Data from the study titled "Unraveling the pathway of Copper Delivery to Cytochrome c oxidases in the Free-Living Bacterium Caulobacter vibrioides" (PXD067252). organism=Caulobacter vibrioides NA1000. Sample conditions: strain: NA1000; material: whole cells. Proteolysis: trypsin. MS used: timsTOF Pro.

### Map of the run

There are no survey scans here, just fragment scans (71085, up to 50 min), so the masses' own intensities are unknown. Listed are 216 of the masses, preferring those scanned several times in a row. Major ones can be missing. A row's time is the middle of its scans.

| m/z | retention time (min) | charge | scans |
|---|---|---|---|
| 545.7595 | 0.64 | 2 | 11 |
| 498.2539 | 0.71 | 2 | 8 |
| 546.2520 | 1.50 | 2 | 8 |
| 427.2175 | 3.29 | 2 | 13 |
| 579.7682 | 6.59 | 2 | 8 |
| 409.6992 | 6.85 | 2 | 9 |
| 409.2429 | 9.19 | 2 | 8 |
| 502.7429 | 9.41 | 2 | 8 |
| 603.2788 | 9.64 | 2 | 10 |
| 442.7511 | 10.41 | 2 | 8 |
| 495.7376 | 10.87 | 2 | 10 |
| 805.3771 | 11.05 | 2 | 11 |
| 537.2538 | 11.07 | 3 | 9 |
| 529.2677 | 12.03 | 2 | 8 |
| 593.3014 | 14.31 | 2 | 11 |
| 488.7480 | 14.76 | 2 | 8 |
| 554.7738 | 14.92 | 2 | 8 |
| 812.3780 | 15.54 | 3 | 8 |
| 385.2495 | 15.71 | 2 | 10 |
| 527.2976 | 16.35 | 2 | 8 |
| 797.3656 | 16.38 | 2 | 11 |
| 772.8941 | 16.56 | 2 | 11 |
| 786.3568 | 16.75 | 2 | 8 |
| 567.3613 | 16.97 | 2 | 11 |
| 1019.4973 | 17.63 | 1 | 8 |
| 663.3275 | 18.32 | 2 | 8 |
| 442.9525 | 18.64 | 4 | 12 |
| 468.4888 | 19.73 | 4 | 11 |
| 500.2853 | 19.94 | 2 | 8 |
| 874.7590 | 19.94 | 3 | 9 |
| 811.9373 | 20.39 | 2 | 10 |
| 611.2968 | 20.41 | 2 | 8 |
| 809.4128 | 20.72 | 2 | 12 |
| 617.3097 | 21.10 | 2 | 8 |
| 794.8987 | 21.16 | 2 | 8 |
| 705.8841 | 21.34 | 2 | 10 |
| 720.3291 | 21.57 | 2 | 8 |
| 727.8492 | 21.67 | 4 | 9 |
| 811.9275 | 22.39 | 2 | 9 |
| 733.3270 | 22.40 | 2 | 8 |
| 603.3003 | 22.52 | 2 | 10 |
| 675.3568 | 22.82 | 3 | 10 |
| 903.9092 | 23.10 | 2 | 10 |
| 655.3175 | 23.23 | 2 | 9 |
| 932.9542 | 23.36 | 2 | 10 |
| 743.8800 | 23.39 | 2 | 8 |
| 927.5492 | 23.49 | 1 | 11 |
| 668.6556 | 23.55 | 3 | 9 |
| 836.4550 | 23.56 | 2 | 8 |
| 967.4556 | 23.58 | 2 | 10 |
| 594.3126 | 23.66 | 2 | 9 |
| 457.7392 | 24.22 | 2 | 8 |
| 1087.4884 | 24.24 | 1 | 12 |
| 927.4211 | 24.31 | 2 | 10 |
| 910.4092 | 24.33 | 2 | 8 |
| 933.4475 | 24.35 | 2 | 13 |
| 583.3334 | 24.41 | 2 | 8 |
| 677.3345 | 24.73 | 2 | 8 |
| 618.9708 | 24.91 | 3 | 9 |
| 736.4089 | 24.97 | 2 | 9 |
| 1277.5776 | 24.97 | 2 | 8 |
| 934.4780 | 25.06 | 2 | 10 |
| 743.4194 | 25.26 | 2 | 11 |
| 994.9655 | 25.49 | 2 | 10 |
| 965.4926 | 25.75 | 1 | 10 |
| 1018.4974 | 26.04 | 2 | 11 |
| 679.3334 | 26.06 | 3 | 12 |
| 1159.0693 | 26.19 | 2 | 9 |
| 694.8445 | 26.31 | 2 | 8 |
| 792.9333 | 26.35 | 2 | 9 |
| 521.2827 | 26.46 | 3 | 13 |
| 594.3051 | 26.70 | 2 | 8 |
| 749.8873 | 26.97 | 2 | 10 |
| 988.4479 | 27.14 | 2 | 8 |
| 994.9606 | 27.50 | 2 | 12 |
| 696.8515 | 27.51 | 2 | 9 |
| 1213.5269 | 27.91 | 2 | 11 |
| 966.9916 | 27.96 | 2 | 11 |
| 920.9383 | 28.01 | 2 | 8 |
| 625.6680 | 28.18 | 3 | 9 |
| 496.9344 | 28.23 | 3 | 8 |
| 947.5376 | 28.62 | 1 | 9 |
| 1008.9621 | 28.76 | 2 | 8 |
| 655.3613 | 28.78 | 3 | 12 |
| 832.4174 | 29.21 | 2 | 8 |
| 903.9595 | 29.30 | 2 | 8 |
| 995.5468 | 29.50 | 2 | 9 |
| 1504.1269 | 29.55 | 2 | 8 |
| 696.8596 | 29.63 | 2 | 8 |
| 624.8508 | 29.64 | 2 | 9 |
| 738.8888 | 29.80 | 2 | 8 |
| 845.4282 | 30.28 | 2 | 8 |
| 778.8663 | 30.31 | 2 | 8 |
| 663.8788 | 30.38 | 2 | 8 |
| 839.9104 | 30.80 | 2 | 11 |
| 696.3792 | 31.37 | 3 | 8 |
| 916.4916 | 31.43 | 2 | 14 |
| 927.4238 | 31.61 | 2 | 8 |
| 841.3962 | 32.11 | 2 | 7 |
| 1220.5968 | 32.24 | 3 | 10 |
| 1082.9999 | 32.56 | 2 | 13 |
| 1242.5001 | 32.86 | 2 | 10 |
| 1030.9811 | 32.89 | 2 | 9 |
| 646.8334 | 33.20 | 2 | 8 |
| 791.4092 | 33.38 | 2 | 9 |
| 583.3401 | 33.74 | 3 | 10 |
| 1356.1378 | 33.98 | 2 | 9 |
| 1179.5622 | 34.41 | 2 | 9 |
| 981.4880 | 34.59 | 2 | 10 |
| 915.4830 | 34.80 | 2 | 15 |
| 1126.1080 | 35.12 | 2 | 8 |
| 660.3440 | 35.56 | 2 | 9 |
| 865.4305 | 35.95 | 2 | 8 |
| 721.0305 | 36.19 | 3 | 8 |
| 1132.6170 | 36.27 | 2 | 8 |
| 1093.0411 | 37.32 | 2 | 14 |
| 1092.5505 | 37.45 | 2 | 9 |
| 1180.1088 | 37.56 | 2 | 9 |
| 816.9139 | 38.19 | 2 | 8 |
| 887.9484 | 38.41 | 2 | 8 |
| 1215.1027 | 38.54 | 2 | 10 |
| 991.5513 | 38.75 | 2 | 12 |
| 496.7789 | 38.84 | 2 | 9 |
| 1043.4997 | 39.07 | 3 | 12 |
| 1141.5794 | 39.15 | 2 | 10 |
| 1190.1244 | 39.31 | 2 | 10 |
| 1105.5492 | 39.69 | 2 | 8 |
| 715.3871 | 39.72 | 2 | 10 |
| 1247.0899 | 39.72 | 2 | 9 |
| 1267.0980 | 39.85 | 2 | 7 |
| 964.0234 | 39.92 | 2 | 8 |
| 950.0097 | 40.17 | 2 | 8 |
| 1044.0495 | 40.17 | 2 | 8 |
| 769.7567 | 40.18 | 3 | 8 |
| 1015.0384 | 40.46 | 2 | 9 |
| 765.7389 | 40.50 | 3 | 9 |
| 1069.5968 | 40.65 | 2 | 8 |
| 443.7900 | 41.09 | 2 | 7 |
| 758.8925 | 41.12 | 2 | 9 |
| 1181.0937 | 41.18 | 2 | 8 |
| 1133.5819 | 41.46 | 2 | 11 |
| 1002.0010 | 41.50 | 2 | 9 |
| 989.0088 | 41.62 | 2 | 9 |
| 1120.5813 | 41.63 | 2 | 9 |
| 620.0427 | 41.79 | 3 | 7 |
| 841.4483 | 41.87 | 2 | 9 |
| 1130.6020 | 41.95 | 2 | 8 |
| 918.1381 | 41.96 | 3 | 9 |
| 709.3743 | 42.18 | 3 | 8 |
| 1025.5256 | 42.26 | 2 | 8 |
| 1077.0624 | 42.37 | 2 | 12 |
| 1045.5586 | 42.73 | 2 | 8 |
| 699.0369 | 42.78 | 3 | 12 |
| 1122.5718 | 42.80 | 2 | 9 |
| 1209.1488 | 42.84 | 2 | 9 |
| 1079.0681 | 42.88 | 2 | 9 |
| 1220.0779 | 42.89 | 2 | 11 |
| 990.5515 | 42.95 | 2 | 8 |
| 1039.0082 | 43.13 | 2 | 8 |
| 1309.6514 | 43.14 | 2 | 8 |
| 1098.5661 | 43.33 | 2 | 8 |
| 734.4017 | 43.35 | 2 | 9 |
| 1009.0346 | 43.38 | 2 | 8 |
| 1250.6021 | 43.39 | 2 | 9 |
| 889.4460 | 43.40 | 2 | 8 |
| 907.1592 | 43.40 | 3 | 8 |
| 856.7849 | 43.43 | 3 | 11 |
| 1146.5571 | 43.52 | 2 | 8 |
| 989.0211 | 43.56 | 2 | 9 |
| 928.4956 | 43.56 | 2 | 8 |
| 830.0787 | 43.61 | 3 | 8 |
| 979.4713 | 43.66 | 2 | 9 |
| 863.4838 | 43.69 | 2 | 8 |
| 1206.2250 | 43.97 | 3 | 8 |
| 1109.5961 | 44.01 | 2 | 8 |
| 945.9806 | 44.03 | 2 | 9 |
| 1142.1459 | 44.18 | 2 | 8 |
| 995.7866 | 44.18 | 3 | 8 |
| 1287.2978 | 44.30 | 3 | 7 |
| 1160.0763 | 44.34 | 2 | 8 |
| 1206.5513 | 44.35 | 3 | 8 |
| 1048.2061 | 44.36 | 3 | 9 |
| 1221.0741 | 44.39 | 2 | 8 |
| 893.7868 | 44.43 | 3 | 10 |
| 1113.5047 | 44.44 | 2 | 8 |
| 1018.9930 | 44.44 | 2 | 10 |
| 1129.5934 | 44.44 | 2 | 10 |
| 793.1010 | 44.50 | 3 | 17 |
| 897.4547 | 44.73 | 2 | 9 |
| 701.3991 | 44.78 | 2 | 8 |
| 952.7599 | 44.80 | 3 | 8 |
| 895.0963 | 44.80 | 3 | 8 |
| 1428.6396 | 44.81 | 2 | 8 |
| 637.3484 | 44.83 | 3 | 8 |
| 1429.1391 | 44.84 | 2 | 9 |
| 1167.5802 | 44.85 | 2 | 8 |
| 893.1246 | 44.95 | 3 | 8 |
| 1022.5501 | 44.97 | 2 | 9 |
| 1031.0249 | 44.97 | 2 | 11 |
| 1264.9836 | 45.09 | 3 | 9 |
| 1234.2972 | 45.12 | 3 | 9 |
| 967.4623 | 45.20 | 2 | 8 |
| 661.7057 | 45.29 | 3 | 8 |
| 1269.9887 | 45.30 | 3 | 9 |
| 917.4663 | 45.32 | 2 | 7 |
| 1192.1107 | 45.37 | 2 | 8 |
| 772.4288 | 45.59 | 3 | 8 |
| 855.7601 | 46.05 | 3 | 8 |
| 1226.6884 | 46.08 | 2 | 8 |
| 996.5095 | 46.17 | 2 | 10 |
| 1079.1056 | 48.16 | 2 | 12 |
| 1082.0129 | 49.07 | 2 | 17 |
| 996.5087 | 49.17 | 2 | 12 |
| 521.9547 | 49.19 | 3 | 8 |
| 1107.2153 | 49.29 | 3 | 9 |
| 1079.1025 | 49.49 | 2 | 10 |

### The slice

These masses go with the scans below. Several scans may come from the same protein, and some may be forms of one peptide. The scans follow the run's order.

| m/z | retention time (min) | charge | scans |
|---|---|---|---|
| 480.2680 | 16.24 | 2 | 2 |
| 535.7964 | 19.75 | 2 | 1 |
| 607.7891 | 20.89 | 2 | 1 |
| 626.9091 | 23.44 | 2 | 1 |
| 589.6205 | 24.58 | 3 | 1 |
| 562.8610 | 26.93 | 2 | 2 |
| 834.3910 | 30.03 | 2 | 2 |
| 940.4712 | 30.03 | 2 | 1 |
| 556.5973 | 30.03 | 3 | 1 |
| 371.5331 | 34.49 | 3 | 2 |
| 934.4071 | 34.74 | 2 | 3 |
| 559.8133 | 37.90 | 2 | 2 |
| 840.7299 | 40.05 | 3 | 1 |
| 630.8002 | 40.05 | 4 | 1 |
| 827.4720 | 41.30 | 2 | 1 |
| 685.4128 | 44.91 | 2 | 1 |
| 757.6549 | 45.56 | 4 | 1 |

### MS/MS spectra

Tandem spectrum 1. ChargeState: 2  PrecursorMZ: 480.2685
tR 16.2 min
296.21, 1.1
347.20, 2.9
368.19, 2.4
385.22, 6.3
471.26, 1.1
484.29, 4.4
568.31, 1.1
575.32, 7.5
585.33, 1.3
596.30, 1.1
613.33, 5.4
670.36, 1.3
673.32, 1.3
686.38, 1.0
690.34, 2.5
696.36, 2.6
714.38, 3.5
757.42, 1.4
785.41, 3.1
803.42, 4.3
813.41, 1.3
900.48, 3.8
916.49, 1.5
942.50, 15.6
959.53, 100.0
Assignment: RIDVETAR
Posterior probability: 99%
Close rivals: nothing close
From: Coenzyme A biosynthesis bifunctional protein CoaBC (coaBC, A0A0H3CEG5)
Fragment annotation:
| m/z | ion |
|---|---|
| 347.20 | y3 |
| 575.32 | y5 |
| 690.34 | y6 |
| 803.42 | y7 |
| 385.22 | b3 |
| 484.29 | b4 |
| 613.33 | b5 |
| 714.38 | b6 |
| 785.41 | b7 |
| 673.32 | y6-NH3 |
| 368.19 | b3-NH3 |
| 596.30 | b5-NH3 |
| 696.36 | b6-H2O |
| 585.33 | a5 |
| 686.38 | a6 |
| 757.42 | a7 |
| 471.26 | prec-H2O²⁺ |
| 959.53 | prec |

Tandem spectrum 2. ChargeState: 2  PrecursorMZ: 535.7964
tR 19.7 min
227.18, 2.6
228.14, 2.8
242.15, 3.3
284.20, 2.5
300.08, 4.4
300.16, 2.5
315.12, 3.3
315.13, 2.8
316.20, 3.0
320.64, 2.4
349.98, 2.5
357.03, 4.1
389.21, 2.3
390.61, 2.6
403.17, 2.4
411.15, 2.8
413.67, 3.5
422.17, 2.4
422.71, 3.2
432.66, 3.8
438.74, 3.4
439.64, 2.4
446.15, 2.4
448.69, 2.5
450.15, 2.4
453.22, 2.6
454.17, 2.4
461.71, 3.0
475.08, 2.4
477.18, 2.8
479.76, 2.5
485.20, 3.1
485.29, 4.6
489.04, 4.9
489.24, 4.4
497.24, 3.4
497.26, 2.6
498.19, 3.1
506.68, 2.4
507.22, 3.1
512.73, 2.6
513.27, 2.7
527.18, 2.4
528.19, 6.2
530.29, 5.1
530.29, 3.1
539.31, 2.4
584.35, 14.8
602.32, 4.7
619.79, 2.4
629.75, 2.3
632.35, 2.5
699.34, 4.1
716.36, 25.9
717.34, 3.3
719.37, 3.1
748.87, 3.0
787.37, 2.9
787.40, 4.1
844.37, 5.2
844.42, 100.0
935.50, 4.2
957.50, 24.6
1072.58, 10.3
Assignment: ILGAGEQSPAK
Posterior probability: 99%
Close rivals: nothing close
From: mannan endo-1,4-beta-mannosidase (CA606_11550, A0A290MZ63)
Fragment annotation:
| m/z | ion |
|---|---|
| 530.29 | y5 |
| 716.36 | y7 |
| 787.40 | y8 |
| 844.42 | y9 |
| 422.71 | y9²⁺ |
| 957.50 | y10 |
| 227.18 | b2 |
| 513.27 | y5-NH3 |
| 699.34 | y7-NH3 |
| 242.15 | internal-LGA |
| 315.13 | internal-GEQ |

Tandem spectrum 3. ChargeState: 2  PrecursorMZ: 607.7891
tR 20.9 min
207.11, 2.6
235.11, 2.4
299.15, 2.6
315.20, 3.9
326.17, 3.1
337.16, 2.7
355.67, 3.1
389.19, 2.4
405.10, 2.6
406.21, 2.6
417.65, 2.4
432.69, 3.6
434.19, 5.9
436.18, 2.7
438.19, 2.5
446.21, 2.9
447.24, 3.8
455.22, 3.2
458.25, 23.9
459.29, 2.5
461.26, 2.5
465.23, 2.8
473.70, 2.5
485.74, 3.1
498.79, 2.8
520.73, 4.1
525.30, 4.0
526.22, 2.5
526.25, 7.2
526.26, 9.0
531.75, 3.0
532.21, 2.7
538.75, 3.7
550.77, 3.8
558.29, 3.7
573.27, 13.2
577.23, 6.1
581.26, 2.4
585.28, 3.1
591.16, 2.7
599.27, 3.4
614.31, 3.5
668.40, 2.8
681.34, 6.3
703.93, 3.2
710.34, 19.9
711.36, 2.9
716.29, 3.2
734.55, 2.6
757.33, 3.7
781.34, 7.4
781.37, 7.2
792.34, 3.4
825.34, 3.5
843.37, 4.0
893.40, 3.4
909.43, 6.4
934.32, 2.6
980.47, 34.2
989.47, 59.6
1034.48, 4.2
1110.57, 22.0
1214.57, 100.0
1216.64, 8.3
Assignment: YAAQAHDPWR
Posterior probability: 99%
Close rivals: nothing close
From: Alpha/beta hydrolase superfamily protein (CCNA_00360, A0A0H3C6M5)
Fragment annotation:
| m/z | ion |
|---|---|
| 458.25 | y3 |
| 573.27 | y4 |
| 710.34 | y5 |
| 355.67 | y5²⁺ |
| 781.37 | y6 |
| 909.43 | y7 |
| 455.22 | y7²⁺ |
| 980.47 | y8 |
| 526.26 | y9²⁺ |
| 757.33 | b7 |
| 520.73 | b9²⁺ |
| 446.21 | y7-H2O²⁺ |
| 1034.48 | y9-NH3 |
| 207.11 | a2 |
| 599.27 | prec-NH3²⁺ |
| 1214.57 | prec |
| 337.16 | internal-QAH |

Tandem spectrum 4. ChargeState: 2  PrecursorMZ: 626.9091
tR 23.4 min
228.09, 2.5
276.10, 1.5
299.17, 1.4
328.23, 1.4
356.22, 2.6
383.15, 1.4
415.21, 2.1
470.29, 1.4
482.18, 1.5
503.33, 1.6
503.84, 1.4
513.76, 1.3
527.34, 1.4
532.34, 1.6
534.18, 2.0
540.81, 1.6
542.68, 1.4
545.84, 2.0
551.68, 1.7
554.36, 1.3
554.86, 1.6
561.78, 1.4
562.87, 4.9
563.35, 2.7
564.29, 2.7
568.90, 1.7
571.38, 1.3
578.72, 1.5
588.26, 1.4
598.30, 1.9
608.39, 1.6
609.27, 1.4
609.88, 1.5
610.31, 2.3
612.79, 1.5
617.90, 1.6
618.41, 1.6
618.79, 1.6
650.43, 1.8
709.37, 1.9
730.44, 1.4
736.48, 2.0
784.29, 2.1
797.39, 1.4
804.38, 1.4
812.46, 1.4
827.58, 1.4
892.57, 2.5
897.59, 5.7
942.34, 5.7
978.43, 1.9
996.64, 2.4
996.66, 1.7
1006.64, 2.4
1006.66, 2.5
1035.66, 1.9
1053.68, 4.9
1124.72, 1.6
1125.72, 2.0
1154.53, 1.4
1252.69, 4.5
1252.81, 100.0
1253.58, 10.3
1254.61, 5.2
Assignment: KAGVAVRPILTK
Posterior probability: 90%
Close rivals: nothing close
From: Coenzyme A biosynthesis bifunctional protein CoaBC (coaBC, A0A0H3CEG5)
Fragment annotation:
| m/z | ion |
|---|---|
| 571.38 | y5 |
| 897.59 | y8 |
| 996.66 | y9 |
| 1053.68 | y10 |
| 527.34 | y10²⁺ |
| 1124.72 | y11 |
| 562.87 | y11²⁺ |
| 892.57 | b9 |
| 503.33 | b10²⁺ |
| 554.36 | y5-NH3 |
| 1035.66 | y10-H2O |
| 617.90 | prec-H2O²⁺ |
| 1252.81 | prec |
| 1125.72 | y11 isotope |

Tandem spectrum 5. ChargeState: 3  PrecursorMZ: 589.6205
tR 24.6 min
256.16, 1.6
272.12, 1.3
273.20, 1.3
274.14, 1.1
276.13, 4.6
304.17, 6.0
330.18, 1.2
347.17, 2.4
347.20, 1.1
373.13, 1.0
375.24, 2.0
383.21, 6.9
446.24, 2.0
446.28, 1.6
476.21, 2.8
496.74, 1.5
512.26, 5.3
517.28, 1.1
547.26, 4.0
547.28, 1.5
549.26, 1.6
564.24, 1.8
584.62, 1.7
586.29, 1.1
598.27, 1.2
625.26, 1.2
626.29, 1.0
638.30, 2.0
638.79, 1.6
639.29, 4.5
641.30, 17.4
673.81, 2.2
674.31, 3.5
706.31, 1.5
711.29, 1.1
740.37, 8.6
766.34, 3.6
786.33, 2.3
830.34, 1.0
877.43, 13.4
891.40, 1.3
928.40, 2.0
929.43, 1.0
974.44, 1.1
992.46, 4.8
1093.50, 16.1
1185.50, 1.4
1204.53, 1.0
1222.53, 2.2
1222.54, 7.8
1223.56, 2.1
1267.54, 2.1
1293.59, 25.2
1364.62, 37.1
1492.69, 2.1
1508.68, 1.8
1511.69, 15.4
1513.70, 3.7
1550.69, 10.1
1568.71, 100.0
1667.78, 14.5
Assignment: VVGFAAETDHVEEHAR
Posterior probability: 99%
Close rivals: nothing close
From: Coenzyme A biosynthesis bifunctional protein CoaBC (coaBC, A0A0H3CEG5)
Fragment annotation:
| m/z | ion |
|---|---|
| 383.21 | y3 |
| 512.26 | y4 |
| 641.30 | y5 |
| 740.37 | y6 |
| 877.43 | y7 |
| 992.46 | y8 |
| 1093.50 | y9 |
| 547.26 | y9²⁺ |
| 1222.54 | y10 |
| 1293.59 | y11 |
| 1364.62 | y12 |
| 1511.69 | y13 |
| 1568.71 | y14 |
| 1667.78 | y15 |
| 974.44 | y8-H2O |
| 1204.53 | y10-H2O |
| 638.79 | y11-NH3²⁺ |
| 673.81 | y12-H2O²⁺ |
| 674.31 | y12-NH3²⁺ |
| 1550.69 | y14-H2O |
| 272.12 | internal-AAE |
| 276.13 | internal-GFA |
| 304.17 | internal-VGF |
| 347.17 | internal-GFAA |

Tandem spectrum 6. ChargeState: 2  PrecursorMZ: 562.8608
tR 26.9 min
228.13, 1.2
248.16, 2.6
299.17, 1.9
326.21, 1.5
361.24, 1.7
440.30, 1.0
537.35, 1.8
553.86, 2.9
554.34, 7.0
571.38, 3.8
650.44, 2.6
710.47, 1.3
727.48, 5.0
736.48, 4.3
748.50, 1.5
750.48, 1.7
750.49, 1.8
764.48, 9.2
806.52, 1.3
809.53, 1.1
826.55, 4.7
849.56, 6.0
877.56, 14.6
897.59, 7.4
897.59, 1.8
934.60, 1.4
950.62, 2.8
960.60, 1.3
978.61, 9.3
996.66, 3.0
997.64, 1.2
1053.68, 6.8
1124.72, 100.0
Relative to scan 4, this peptide measures about 128.10 Da lighter. The peaks in common include that scan's y5, y8, y9 and y10. Moved by the same mass: that scan's b9 to 764.48 (b8 here).
Assignment: AGVAVRPILTK
Posterior probability: 99%
Close rivals: nothing close
From: Coenzyme A biosynthesis bifunctional protein CoaBC (coaBC, A0A0H3CEG5)
Fragment annotation:
| m/z | ion |
|---|---|
| 248.16 | y2 |
| 361.24 | y3 |
| 571.38 | y5 |
| 727.48 | y6 |
| 826.55 | y7 |
| 897.59 | y8 |
| 996.66 | y9 |
| 1053.68 | y10 |
| 228.13 | b3 |
| 299.17 | b4 |
| 554.34 | b6 |
| 764.48 | b8 |
| 877.56 | b9 |
| 978.61 | b10 |
| 809.53 | y7-NH3 |
| 440.30 | y8-H2O²⁺ |
| 960.60 | b10-H2O |
| 736.48 | a8 |
| 849.56 | a9 |
| 950.62 | a10 |
| 553.86 | prec-H2O²⁺ |
| 1124.72 | prec |

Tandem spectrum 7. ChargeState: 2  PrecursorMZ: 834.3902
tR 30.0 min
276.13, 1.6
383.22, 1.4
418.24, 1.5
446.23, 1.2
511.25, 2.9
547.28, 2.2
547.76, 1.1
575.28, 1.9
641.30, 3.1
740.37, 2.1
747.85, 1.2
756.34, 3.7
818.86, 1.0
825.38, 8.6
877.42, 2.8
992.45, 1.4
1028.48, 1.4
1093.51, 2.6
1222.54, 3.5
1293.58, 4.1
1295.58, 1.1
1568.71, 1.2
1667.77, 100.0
Relative to scan 5, this peptide measures about 99.07 Da lighter. Recurring here: scan 5's y5, y6, y7, y8, y9, y10, y11 and y14.
Assignment: VGFAAETDHVEEHAR
Posterior probability: 99%
Close rivals: nothing close
From: Coenzyme A biosynthesis bifunctional protein CoaBC (coaBC, A0A0H3CEG5)
Fragment annotation:
| m/z | ion |
|---|---|
| 383.22 | y3 |
| 641.30 | y5 |
| 740.37 | y6 |
| 877.42 | y7 |
| 992.45 | y8 |
| 1093.51 | y9 |
| 1222.54 | y10 |
| 1293.58 | y11 |
| 756.34 | y13²⁺ |
| 1568.71 | y14 |
| 446.23 | b5 |
| 575.28 | b6 |
| 418.24 | a5 |
| 547.28 | a6 |
| 825.38 | prec-H2O²⁺ |
| 1667.77 | prec |

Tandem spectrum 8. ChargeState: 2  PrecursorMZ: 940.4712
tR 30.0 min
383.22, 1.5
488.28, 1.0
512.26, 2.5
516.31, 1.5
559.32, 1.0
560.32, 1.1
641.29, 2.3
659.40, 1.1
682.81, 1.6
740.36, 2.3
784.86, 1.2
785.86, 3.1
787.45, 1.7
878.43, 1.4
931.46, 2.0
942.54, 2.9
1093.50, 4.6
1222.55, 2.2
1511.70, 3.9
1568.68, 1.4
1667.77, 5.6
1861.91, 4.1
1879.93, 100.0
Relative to scan 5, the neutral mass is about 113.09 Da heavier. Shared peaks include scan 5's y4, y5, y6, y9, y10, y13, y14 and y15.
Assignment: LVVGFAAETDHVEEHAR
Posterior probability: 99%
Close rivals: nothing close
From: Coenzyme A biosynthesis bifunctional protein CoaBC (coaBC, A0A0H3CEG5)
Fragment annotation:
| m/z | ion |
|---|---|
| 383.22 | y3 |
| 512.26 | y4 |
| 641.29 | y5 |
| 740.36 | y6 |
| 1093.50 | y9 |
| 1222.55 | y10 |
| 682.81 | y12²⁺ |
| 1511.70 | y13 |
| 1568.68 | y14 |
| 784.86 | y14²⁺ |
| 1667.77 | y15 |
| 516.31 | b5 |
| 931.46 | prec-H2O²⁺ |
| 1879.93 | prec |

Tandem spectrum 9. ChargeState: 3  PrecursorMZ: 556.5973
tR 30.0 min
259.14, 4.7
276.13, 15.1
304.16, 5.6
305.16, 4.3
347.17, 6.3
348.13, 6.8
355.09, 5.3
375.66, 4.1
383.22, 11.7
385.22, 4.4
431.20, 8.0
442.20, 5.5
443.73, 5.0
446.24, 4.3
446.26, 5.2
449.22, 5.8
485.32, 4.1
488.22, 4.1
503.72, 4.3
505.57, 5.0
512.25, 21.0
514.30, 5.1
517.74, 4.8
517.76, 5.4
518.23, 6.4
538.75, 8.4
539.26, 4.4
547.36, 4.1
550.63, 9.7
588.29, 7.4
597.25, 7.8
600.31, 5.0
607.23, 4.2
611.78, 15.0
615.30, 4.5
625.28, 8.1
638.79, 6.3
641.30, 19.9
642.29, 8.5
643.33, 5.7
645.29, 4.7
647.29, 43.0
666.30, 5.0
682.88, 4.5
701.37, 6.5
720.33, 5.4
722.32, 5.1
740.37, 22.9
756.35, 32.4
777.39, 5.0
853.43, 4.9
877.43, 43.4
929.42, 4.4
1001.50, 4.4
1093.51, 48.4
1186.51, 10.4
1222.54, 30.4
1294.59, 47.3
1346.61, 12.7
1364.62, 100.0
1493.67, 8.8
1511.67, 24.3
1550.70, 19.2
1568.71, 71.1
The same neutral mass as scan 7, in a different charge state and at about the same time. Recurring here: scan 7's b5, y5, y6, y7, y9, y10, y13²⁺ and y14.
Assignment: VGFAAETDHVEEHAR
Posterior probability: 99%
Close rivals: nothing close
From: Coenzyme A biosynthesis bifunctional protein CoaBC (coaBC, A0A0H3CEG5)
Fragment annotation:
| m/z | ion |
|---|---|
| 512.25 | y4 |
| 641.30 | y5 |
| 740.37 | y6 |
| 877.43 | y7 |
| 1093.51 | y9 |
| 1222.54 | y10 |
| 611.78 | y10²⁺ |
| 647.29 | y11²⁺ |
| 1364.62 | y12 |
| 1511.67 | y13 |
| 756.35 | y13²⁺ |
| 1568.71 | y14 |
| 304.16 | b3 |
| 446.24 | b5 |
| 1493.67 | b14 |
| 488.22 | y8-NH3²⁺ |
| 538.75 | y9-NH3²⁺ |
| 638.79 | y11-NH3²⁺ |
| 1346.61 | y12-H2O |
| 1550.70 | y14-H2O |
| 276.13 | internal-GFA |
| 347.17 | internal-GFAA |

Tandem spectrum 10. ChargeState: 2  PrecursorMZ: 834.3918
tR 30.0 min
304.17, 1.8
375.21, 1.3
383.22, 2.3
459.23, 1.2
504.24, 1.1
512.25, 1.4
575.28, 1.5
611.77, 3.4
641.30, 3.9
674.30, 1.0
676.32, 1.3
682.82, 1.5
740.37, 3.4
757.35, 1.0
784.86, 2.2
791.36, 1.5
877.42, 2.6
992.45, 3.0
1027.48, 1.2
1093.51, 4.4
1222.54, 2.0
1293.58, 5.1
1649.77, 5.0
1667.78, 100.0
The same neutral mass as scan 9, in a different charge state and at about the same time. Recurring here: that scan's b3, y4, y5, y6, y7, y9, y10 and y10²⁺.
Assignment: VGFAAETDHVEEHAR
Posterior probability: 99%
Close rivals: nothing close
From: Coenzyme A biosynthesis bifunctional protein CoaBC (coaBC, A0A0H3CEG5)
Fragment annotation:
| m/z | ion |
|---|---|
| 383.22 | y3 |
| 512.25 | y4 |
| 641.30 | y5 |
| 740.37 | y6 |
| 877.42 | y7 |
| 992.45 | y8 |
| 1093.51 | y9 |
| 1222.54 | y10 |
| 611.77 | y10²⁺ |
| 1293.58 | y11 |
| 682.82 | y12²⁺ |
| 784.86 | y14²⁺ |
| 304.17 | b3 |
| 375.21 | b4 |
| 575.28 | b6 |
| 676.32 | b7 |
| 791.36 | b8 |
| 1027.48 | b10 |
| 674.30 | y12-NH3²⁺ |
| 1667.78 | prec |

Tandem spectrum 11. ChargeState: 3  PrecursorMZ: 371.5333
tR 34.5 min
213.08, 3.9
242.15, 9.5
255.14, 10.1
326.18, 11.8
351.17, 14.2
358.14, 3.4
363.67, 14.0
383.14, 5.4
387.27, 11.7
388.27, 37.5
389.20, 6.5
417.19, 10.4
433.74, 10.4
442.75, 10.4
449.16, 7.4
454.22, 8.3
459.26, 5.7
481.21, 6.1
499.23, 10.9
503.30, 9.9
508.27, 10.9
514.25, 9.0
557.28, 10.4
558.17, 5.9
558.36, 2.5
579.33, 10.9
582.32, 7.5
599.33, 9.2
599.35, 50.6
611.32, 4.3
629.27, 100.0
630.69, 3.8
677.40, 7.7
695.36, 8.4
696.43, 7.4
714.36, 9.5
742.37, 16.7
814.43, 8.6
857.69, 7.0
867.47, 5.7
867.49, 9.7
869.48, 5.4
Assignment: PMERPDLVR
Posterior probability: 99%
Close rivals: nothing close
From: Alpha/beta hydrolase superfamily protein (CCNA_00360, A0A0H3C6M5)
Fragment annotation:
| m/z | ion |
|---|---|
| 387.27 | y3 |
| 599.35 | y5 |
| 442.75 | y7²⁺ |
| 508.27 | y8²⁺ |
| 358.14 | b3 |
| 514.25 | b4 |
| 363.67 | b6²⁺ |
| 582.32 | y5-NH3 |
| 867.47 | y7-NH3 |
| 433.74 | y7-H2O²⁺ |

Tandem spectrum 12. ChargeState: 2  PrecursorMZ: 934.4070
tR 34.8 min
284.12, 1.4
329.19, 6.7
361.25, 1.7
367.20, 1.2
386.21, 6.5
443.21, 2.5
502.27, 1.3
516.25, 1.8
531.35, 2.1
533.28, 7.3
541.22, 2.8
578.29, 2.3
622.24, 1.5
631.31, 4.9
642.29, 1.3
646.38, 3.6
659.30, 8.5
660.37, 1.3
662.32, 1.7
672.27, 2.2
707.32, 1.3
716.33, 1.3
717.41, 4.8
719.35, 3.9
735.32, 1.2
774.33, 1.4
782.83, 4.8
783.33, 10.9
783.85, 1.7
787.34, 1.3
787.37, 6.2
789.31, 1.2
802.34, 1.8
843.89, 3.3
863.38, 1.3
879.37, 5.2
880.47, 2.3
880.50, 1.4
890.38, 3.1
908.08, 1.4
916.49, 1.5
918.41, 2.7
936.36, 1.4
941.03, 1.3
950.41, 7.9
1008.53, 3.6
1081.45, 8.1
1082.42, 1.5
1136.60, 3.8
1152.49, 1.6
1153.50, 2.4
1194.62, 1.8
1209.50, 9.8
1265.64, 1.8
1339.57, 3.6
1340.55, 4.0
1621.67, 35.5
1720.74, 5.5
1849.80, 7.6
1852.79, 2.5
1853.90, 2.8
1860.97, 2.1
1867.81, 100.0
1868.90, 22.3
Assignment: FVGPEEGAMAC(+57.02)GEFGPGR
Posterior probability: 99%
Close rivals: nothing close
From: Coenzyme A biosynthesis bifunctional protein CoaBC (coaBC, A0A0H3CEG5)
Fragment annotation:
| m/z | ion |
|---|---|
| 329.19 | y3 |
| 386.21 | y4 |
| 533.28 | y5 |
| 662.32 | y6 |
| 719.35 | y7 |
| 879.37 | y8 |
| 950.41 | y9 |
| 1081.45 | y10 |
| 541.22 | y10²⁺ |
| 1152.49 | y11 |
| 1209.50 | y12 |
| 782.83 | y15²⁺ |
| 1621.67 | y16 |
| 1720.74 | y17 |
| 659.30 | b6 |
| 716.33 | b7 |
| 787.37 | b8 |
| 918.41 | b9 |
| 516.25 | y5-NH3 |
| 802.34 | y16-H2O²⁺ |
| 631.31 | a6 |
| 1867.81 | prec |
| 284.12 | internal-GPE |

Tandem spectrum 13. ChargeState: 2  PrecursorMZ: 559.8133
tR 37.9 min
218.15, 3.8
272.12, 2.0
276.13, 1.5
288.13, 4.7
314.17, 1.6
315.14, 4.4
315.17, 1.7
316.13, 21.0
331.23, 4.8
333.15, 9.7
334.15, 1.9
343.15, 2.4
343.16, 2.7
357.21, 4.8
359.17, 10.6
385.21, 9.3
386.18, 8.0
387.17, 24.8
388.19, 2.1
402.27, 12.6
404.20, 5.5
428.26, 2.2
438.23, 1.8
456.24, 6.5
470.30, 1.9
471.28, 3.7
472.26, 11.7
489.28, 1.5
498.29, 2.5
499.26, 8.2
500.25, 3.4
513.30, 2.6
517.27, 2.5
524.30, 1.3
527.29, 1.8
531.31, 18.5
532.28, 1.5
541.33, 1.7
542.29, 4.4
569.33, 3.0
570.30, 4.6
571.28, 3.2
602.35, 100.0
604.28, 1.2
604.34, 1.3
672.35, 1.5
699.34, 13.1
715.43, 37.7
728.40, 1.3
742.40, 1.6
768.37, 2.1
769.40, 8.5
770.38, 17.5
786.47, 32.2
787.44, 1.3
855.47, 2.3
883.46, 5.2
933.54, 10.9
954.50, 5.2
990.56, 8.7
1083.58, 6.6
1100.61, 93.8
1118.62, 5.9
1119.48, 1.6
Assignment: QGFAIAEALAK
Posterior probability: 99%
Close rivals: nothing close
From: Coenzyme A biosynthesis bifunctional protein CoaBC (coaBC, A0A0H3CEG5)
Fragment annotation:
| m/z | ion |
|---|---|
| 218.15 | y2 |
| 331.23 | y3 |
| 402.27 | y4 |
| 531.31 | y5 |
| 602.35 | y6 |
| 715.43 | y7 |
| 786.47 | y8 |
| 933.54 | y9 |
| 990.56 | y10 |
| 333.15 | b3 |
| 404.20 | b4 |
| 517.27 | b5 |
| 513.30 | y5-H2O |
| 315.14 | b3-H2O |
| 316.13 | b3-NH3 |
| 386.18 | b4-H2O |
| 387.17 | b4-NH3 |
| 499.26 | b5-H2O |
| 500.25 | b5-NH3 |
| 570.30 | b6-H2O |
| 571.28 | b6-NH3 |
| 699.34 | b7-H2O |
| 770.38 | b8-H2O |
| 883.46 | b9-H2O |
| 954.50 | b10-H2O |
| 1118.62 | prec |
| 272.12 | internal-AEA |
| 276.13 | internal-GFA |
| 385.21 | internal-AIAE |

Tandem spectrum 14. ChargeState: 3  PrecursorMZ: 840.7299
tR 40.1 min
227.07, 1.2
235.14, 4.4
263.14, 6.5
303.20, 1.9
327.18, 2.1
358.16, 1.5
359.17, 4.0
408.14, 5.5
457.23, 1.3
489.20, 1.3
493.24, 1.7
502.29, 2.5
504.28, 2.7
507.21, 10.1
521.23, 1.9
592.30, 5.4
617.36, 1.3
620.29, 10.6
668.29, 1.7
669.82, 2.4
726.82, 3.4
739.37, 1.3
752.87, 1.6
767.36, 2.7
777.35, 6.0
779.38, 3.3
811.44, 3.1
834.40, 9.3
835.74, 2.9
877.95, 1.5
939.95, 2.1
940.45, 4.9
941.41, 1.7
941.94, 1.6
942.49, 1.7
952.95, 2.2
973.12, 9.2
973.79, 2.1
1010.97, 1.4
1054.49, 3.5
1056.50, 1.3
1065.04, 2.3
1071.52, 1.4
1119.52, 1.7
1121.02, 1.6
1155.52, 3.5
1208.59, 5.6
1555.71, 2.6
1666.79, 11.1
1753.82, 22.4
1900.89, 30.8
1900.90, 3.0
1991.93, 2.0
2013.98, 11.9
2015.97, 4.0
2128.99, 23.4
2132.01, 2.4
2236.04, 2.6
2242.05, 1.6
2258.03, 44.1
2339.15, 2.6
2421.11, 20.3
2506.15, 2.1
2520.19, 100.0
Assignment: VYEDLFSLTDEHEMGHIELSR
Posterior probability: 99%
Close rivals: nothing close
From: Coenzyme A biosynthesis bifunctional protein CoaBC (coaBC, A0A0H3CEG5)
Fragment annotation:
| m/z | ion |
|---|---|
| 504.28 | y4 |
| 617.36 | y5 |
| 811.44 | y7 |
| 942.49 | y8 |
| 1071.52 | y9 |
| 1208.59 | y10 |
| 726.82 | y12²⁺ |
| 777.35 | y13²⁺ |
| 1666.79 | y14 |
| 1753.82 | y15 |
| 1900.89 | y16 |
| 2013.98 | y17 |
| 2128.99 | y18 |
| 2258.03 | y19 |
| 2421.11 | y20 |
| 263.14 | b2 |
| 507.21 | b4 |
| 620.29 | b5 |
| 767.36 | b6 |
| 1054.49 | y9-NH3 |
| 941.94 | y16-H2O²⁺ |
| 1056.50 | y18-NH3²⁺ |
| 489.20 | b4-H2O |
| 1121.02 | b19-H2O²⁺ |
| 235.14 | a2 |
| 592.30 | a5 |
| 739.37 | a6 |
| 408.14 | internal-YED |

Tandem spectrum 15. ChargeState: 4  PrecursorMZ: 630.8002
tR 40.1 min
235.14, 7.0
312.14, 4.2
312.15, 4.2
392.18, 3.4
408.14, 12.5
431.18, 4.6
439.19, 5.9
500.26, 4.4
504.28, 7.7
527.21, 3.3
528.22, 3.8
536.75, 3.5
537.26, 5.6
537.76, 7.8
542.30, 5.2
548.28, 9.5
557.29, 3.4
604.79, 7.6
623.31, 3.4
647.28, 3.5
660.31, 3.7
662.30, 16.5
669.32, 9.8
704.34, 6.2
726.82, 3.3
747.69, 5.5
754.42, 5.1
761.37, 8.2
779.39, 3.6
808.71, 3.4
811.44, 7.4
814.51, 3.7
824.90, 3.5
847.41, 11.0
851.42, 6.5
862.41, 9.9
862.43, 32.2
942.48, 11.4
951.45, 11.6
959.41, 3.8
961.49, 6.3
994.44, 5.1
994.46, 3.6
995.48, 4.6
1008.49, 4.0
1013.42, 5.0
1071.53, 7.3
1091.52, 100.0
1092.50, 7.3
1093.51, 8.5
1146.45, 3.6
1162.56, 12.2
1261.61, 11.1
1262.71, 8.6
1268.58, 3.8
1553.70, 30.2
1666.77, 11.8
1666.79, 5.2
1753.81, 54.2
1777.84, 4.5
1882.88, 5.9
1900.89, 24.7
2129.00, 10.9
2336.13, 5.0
Same neutral mass as scan 14, at another charge and at about the same time. Recurring here: that scan's y7, y8, y9, y12²⁺, y14, y15, y16 and y18.
Assignment: VYEDLFSLTDEHEMGHIELSR
Posterior probability: 99%
Close rivals: nothing close
From: Coenzyme A biosynthesis bifunctional protein CoaBC (coaBC, A0A0H3CEG5)
Fragment annotation:
| m/z | ion |
|---|---|
| 504.28 | y4 |
| 754.42 | y6 |
| 811.44 | y7 |
| 942.48 | y8 |
| 1071.53 | y9 |
| 604.79 | y10²⁺ |
| 669.32 | y11²⁺ |
| 726.82 | y12²⁺ |
| 1553.70 | y13 |
| 1666.79 | y14 |
| 1753.81 | y15 |
| 1900.89 | y16 |
| 2129.00 | y18 |
| 392.18 | b3 |
| 660.31 | y11-H2O²⁺ |
| 824.90 | y14-H2O²⁺ |
| 1882.88 | y16-H2O |
| 235.14 | a2 |
| 408.14 | internal-YED |

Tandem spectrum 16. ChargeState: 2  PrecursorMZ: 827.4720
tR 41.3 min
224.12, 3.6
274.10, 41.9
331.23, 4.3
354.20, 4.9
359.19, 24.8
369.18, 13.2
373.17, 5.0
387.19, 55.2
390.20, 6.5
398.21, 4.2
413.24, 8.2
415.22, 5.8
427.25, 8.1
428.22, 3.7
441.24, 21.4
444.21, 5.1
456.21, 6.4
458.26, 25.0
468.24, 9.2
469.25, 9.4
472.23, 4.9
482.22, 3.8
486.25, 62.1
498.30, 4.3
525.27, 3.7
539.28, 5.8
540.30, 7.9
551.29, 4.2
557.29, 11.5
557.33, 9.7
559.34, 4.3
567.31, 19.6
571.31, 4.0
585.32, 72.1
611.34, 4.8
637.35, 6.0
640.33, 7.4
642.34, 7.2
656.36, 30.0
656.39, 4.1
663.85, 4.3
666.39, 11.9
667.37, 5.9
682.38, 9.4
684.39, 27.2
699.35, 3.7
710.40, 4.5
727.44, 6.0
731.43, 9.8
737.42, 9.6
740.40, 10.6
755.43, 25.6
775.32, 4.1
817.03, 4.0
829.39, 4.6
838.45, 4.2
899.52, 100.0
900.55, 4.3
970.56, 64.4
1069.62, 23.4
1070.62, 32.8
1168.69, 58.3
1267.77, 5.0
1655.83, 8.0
Assignment: SADLVVVAPATADLIAK
Posterior probability: 99%
Close rivals: nothing close
From: Coenzyme A biosynthesis bifunctional protein CoaBC (coaBC, A0A0H3CEG5)
Fragment annotation:
| m/z | ion |
|---|---|
| 331.23 | y3 |
| 559.34 | y5 |
| 731.43 | y7 |
| 899.52 | y9 |
| 970.56 | y10 |
| 1069.62 | y11 |
| 1168.69 | y12 |
| 1267.77 | y13 |
| 274.10 | b3 |
| 387.19 | b4 |
| 486.25 | b5 |
| 585.32 | b6 |
| 684.39 | b7 |
| 755.43 | b8 |
| 369.18 | b4-H2O |
| 468.24 | b5-H2O |
| 567.31 | b6-H2O |
| 666.39 | b7-H2O |
| 737.42 | b8-H2O |
| 359.19 | a4 |
| 458.26 | a5 |
| 557.33 | a6 |
| 656.39 | a7 |
| 727.44 | a8 |
| 413.24 | internal-ADLI |
| 427.25 | internal-DLVV |
| 456.21 | internal-PATAD |

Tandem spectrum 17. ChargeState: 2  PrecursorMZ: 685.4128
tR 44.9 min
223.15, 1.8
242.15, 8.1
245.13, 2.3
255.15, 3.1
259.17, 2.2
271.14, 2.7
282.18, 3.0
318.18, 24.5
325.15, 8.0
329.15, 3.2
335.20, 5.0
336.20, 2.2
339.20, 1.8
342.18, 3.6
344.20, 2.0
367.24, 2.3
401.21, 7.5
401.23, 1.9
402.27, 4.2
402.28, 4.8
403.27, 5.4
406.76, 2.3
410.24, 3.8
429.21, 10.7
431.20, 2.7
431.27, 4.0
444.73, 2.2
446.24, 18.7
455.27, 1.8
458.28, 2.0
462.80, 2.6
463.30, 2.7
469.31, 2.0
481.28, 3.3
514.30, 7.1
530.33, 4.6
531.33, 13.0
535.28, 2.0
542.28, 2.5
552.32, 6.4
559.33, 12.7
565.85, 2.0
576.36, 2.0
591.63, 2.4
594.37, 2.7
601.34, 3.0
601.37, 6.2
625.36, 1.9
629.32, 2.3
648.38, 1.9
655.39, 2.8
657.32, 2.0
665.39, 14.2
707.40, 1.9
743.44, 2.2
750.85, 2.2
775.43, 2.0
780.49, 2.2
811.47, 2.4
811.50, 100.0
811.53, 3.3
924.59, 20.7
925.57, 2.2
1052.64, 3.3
Assignment: GFLQLPIAQAALK
Posterior probability: 99%
Close rivals: nothing close
From: Alpha/beta hydrolase superfamily protein (CCNA_00360, A0A0H3C6M5)
Fragment annotation:
| m/z | ion |
|---|---|
| 402.27 | y4 |
| 530.33 | y5 |
| 601.37 | y6 |
| 811.50 | y8 |
| 924.59 | y9 |
| 462.80 | y9²⁺ |
| 1052.64 | y10 |
| 318.18 | b3 |
| 446.24 | b4 |
| 559.33 | b5 |
| 429.21 | b4-NH3 |
| 531.33 | a5 |
| 242.15 | internal-LQ |
| 271.14 | internal-AQA |
| 282.18 | internal-PIA |
| 342.18 | internal-AQAA |
| 410.24 | internal-PIAQ |
| 552.32 | internal-PIAQAA |
| 463.30 | y9²⁺ isotope |

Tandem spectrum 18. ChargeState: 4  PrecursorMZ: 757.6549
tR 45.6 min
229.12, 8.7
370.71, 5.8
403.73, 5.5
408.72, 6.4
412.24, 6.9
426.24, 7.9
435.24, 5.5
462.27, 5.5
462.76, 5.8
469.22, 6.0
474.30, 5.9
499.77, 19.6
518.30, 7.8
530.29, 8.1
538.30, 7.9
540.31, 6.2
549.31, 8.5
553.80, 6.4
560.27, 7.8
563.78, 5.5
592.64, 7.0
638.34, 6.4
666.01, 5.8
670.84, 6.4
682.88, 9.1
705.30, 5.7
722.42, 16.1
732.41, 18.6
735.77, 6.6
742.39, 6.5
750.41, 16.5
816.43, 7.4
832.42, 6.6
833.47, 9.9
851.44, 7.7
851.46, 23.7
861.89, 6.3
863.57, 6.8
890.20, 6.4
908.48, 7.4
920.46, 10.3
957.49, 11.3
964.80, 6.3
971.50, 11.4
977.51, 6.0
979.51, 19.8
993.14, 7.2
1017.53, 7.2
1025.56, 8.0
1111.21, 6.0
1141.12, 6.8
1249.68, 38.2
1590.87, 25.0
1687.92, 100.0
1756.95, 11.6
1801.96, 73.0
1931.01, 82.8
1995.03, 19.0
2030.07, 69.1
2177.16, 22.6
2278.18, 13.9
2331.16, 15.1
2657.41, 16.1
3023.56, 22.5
Assignment: EKGGPPALTFVENPDILATLSASGPHRPR
Posterior probability: 90%
Close rivals: nothing close
From: Coenzyme A biosynthesis bifunctional protein CoaBC (coaBC, A0A0H3CEG5)
Fragment annotation:
| m/z | ion |
|---|---|
| 403.73 | y7²⁺ |
| 1249.68 | y12 |
| 1590.87 | y15 |
| 1687.92 | y16 |
| 1801.96 | y17 |
| 1931.01 | y18 |
| 2030.07 | y19 |
| 2177.16 | y20 |
| 2278.18 | y21 |
| 750.41 | b8 |
| 851.46 | b9 |
| 426.24 | b9²⁺ |
| 499.77 | b10²⁺ |
| 549.31 | b11²⁺ |
| 670.84 | b13²⁺ |
| 530.29 | y10-H2O²⁺ |
| 957.49 | y18-NH3²⁺ |
| 732.41 | b8-H2O |
| 833.47 | b9-H2O |
| 540.31 | b11-H2O²⁺ |
| 722.42 | a8 |
| 229.12 | internal-VE |

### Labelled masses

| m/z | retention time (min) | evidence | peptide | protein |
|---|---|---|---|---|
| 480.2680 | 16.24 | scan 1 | RIDVETAR | coaBC |
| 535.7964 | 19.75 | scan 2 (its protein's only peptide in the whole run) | ILGAGEQSPAK | mannan endo-1,4-beta-mannosidase (A0A290MZ63) (rests on one peptide) |
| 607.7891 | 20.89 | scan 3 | YAAQAHDPWR | Alpha/beta hydrolase superfamily protein (A0A0H3C6M5) |
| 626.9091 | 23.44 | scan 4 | KAGVAVRPILTK | coaBC |
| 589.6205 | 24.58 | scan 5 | VVGFAAETDHVEEHAR | coaBC |
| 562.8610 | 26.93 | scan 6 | AGVAVRPILTK | coaBC |
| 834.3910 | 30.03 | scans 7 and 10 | VGFAAETDHVEEHAR | coaBC |
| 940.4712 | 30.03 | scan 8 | LVVGFAAETDHVEEHAR | coaBC |
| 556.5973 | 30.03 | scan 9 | VGFAAETDHVEEHAR | coaBC |
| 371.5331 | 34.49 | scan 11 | PMERPDLVR | Alpha/beta hydrolase superfamily protein (A0A0H3C6M5) |
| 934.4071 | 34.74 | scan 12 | FVGPEEGAMAC(+57.02)GEFGPGR | coaBC |
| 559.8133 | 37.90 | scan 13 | QGFAIAEALAK | coaBC |
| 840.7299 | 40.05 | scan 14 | VYEDLFSLTDEHEMGHIELSR | coaBC |
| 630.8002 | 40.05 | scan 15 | VYEDLFSLTDEHEMGHIELSR | coaBC |
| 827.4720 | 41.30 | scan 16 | SADLVVVAPATADLIAK | coaBC |
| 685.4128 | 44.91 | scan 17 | GFLQLPIAQAALK | Alpha/beta hydrolase superfamily protein (A0A0H3C6M5) |
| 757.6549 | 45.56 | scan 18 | EKGGPPALTFVENPDILATLSASGPHRPR | coaBC |

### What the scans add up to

- Scans 1, 4, 5, 6, 7, 8, 9, 10, 12, 13, 14, 15, 16 and 18: 11 peptides of Coenzyme A biosynthesis bifunctional protein CoaBC (coaBC, A0A0H3CEG5). These scans cover residues 28-39, 58-95, 146-163, 216-226, 248-255 and 292-337 of its 398 residues.
- Scans 3, 11 and 17: 3 peptides of Alpha/beta hydrolase superfamily protein (CCNA_00360, A0A0H3C6M5). These scans cover residues 154-166, 224-233 and 279-287 of its 296 residues.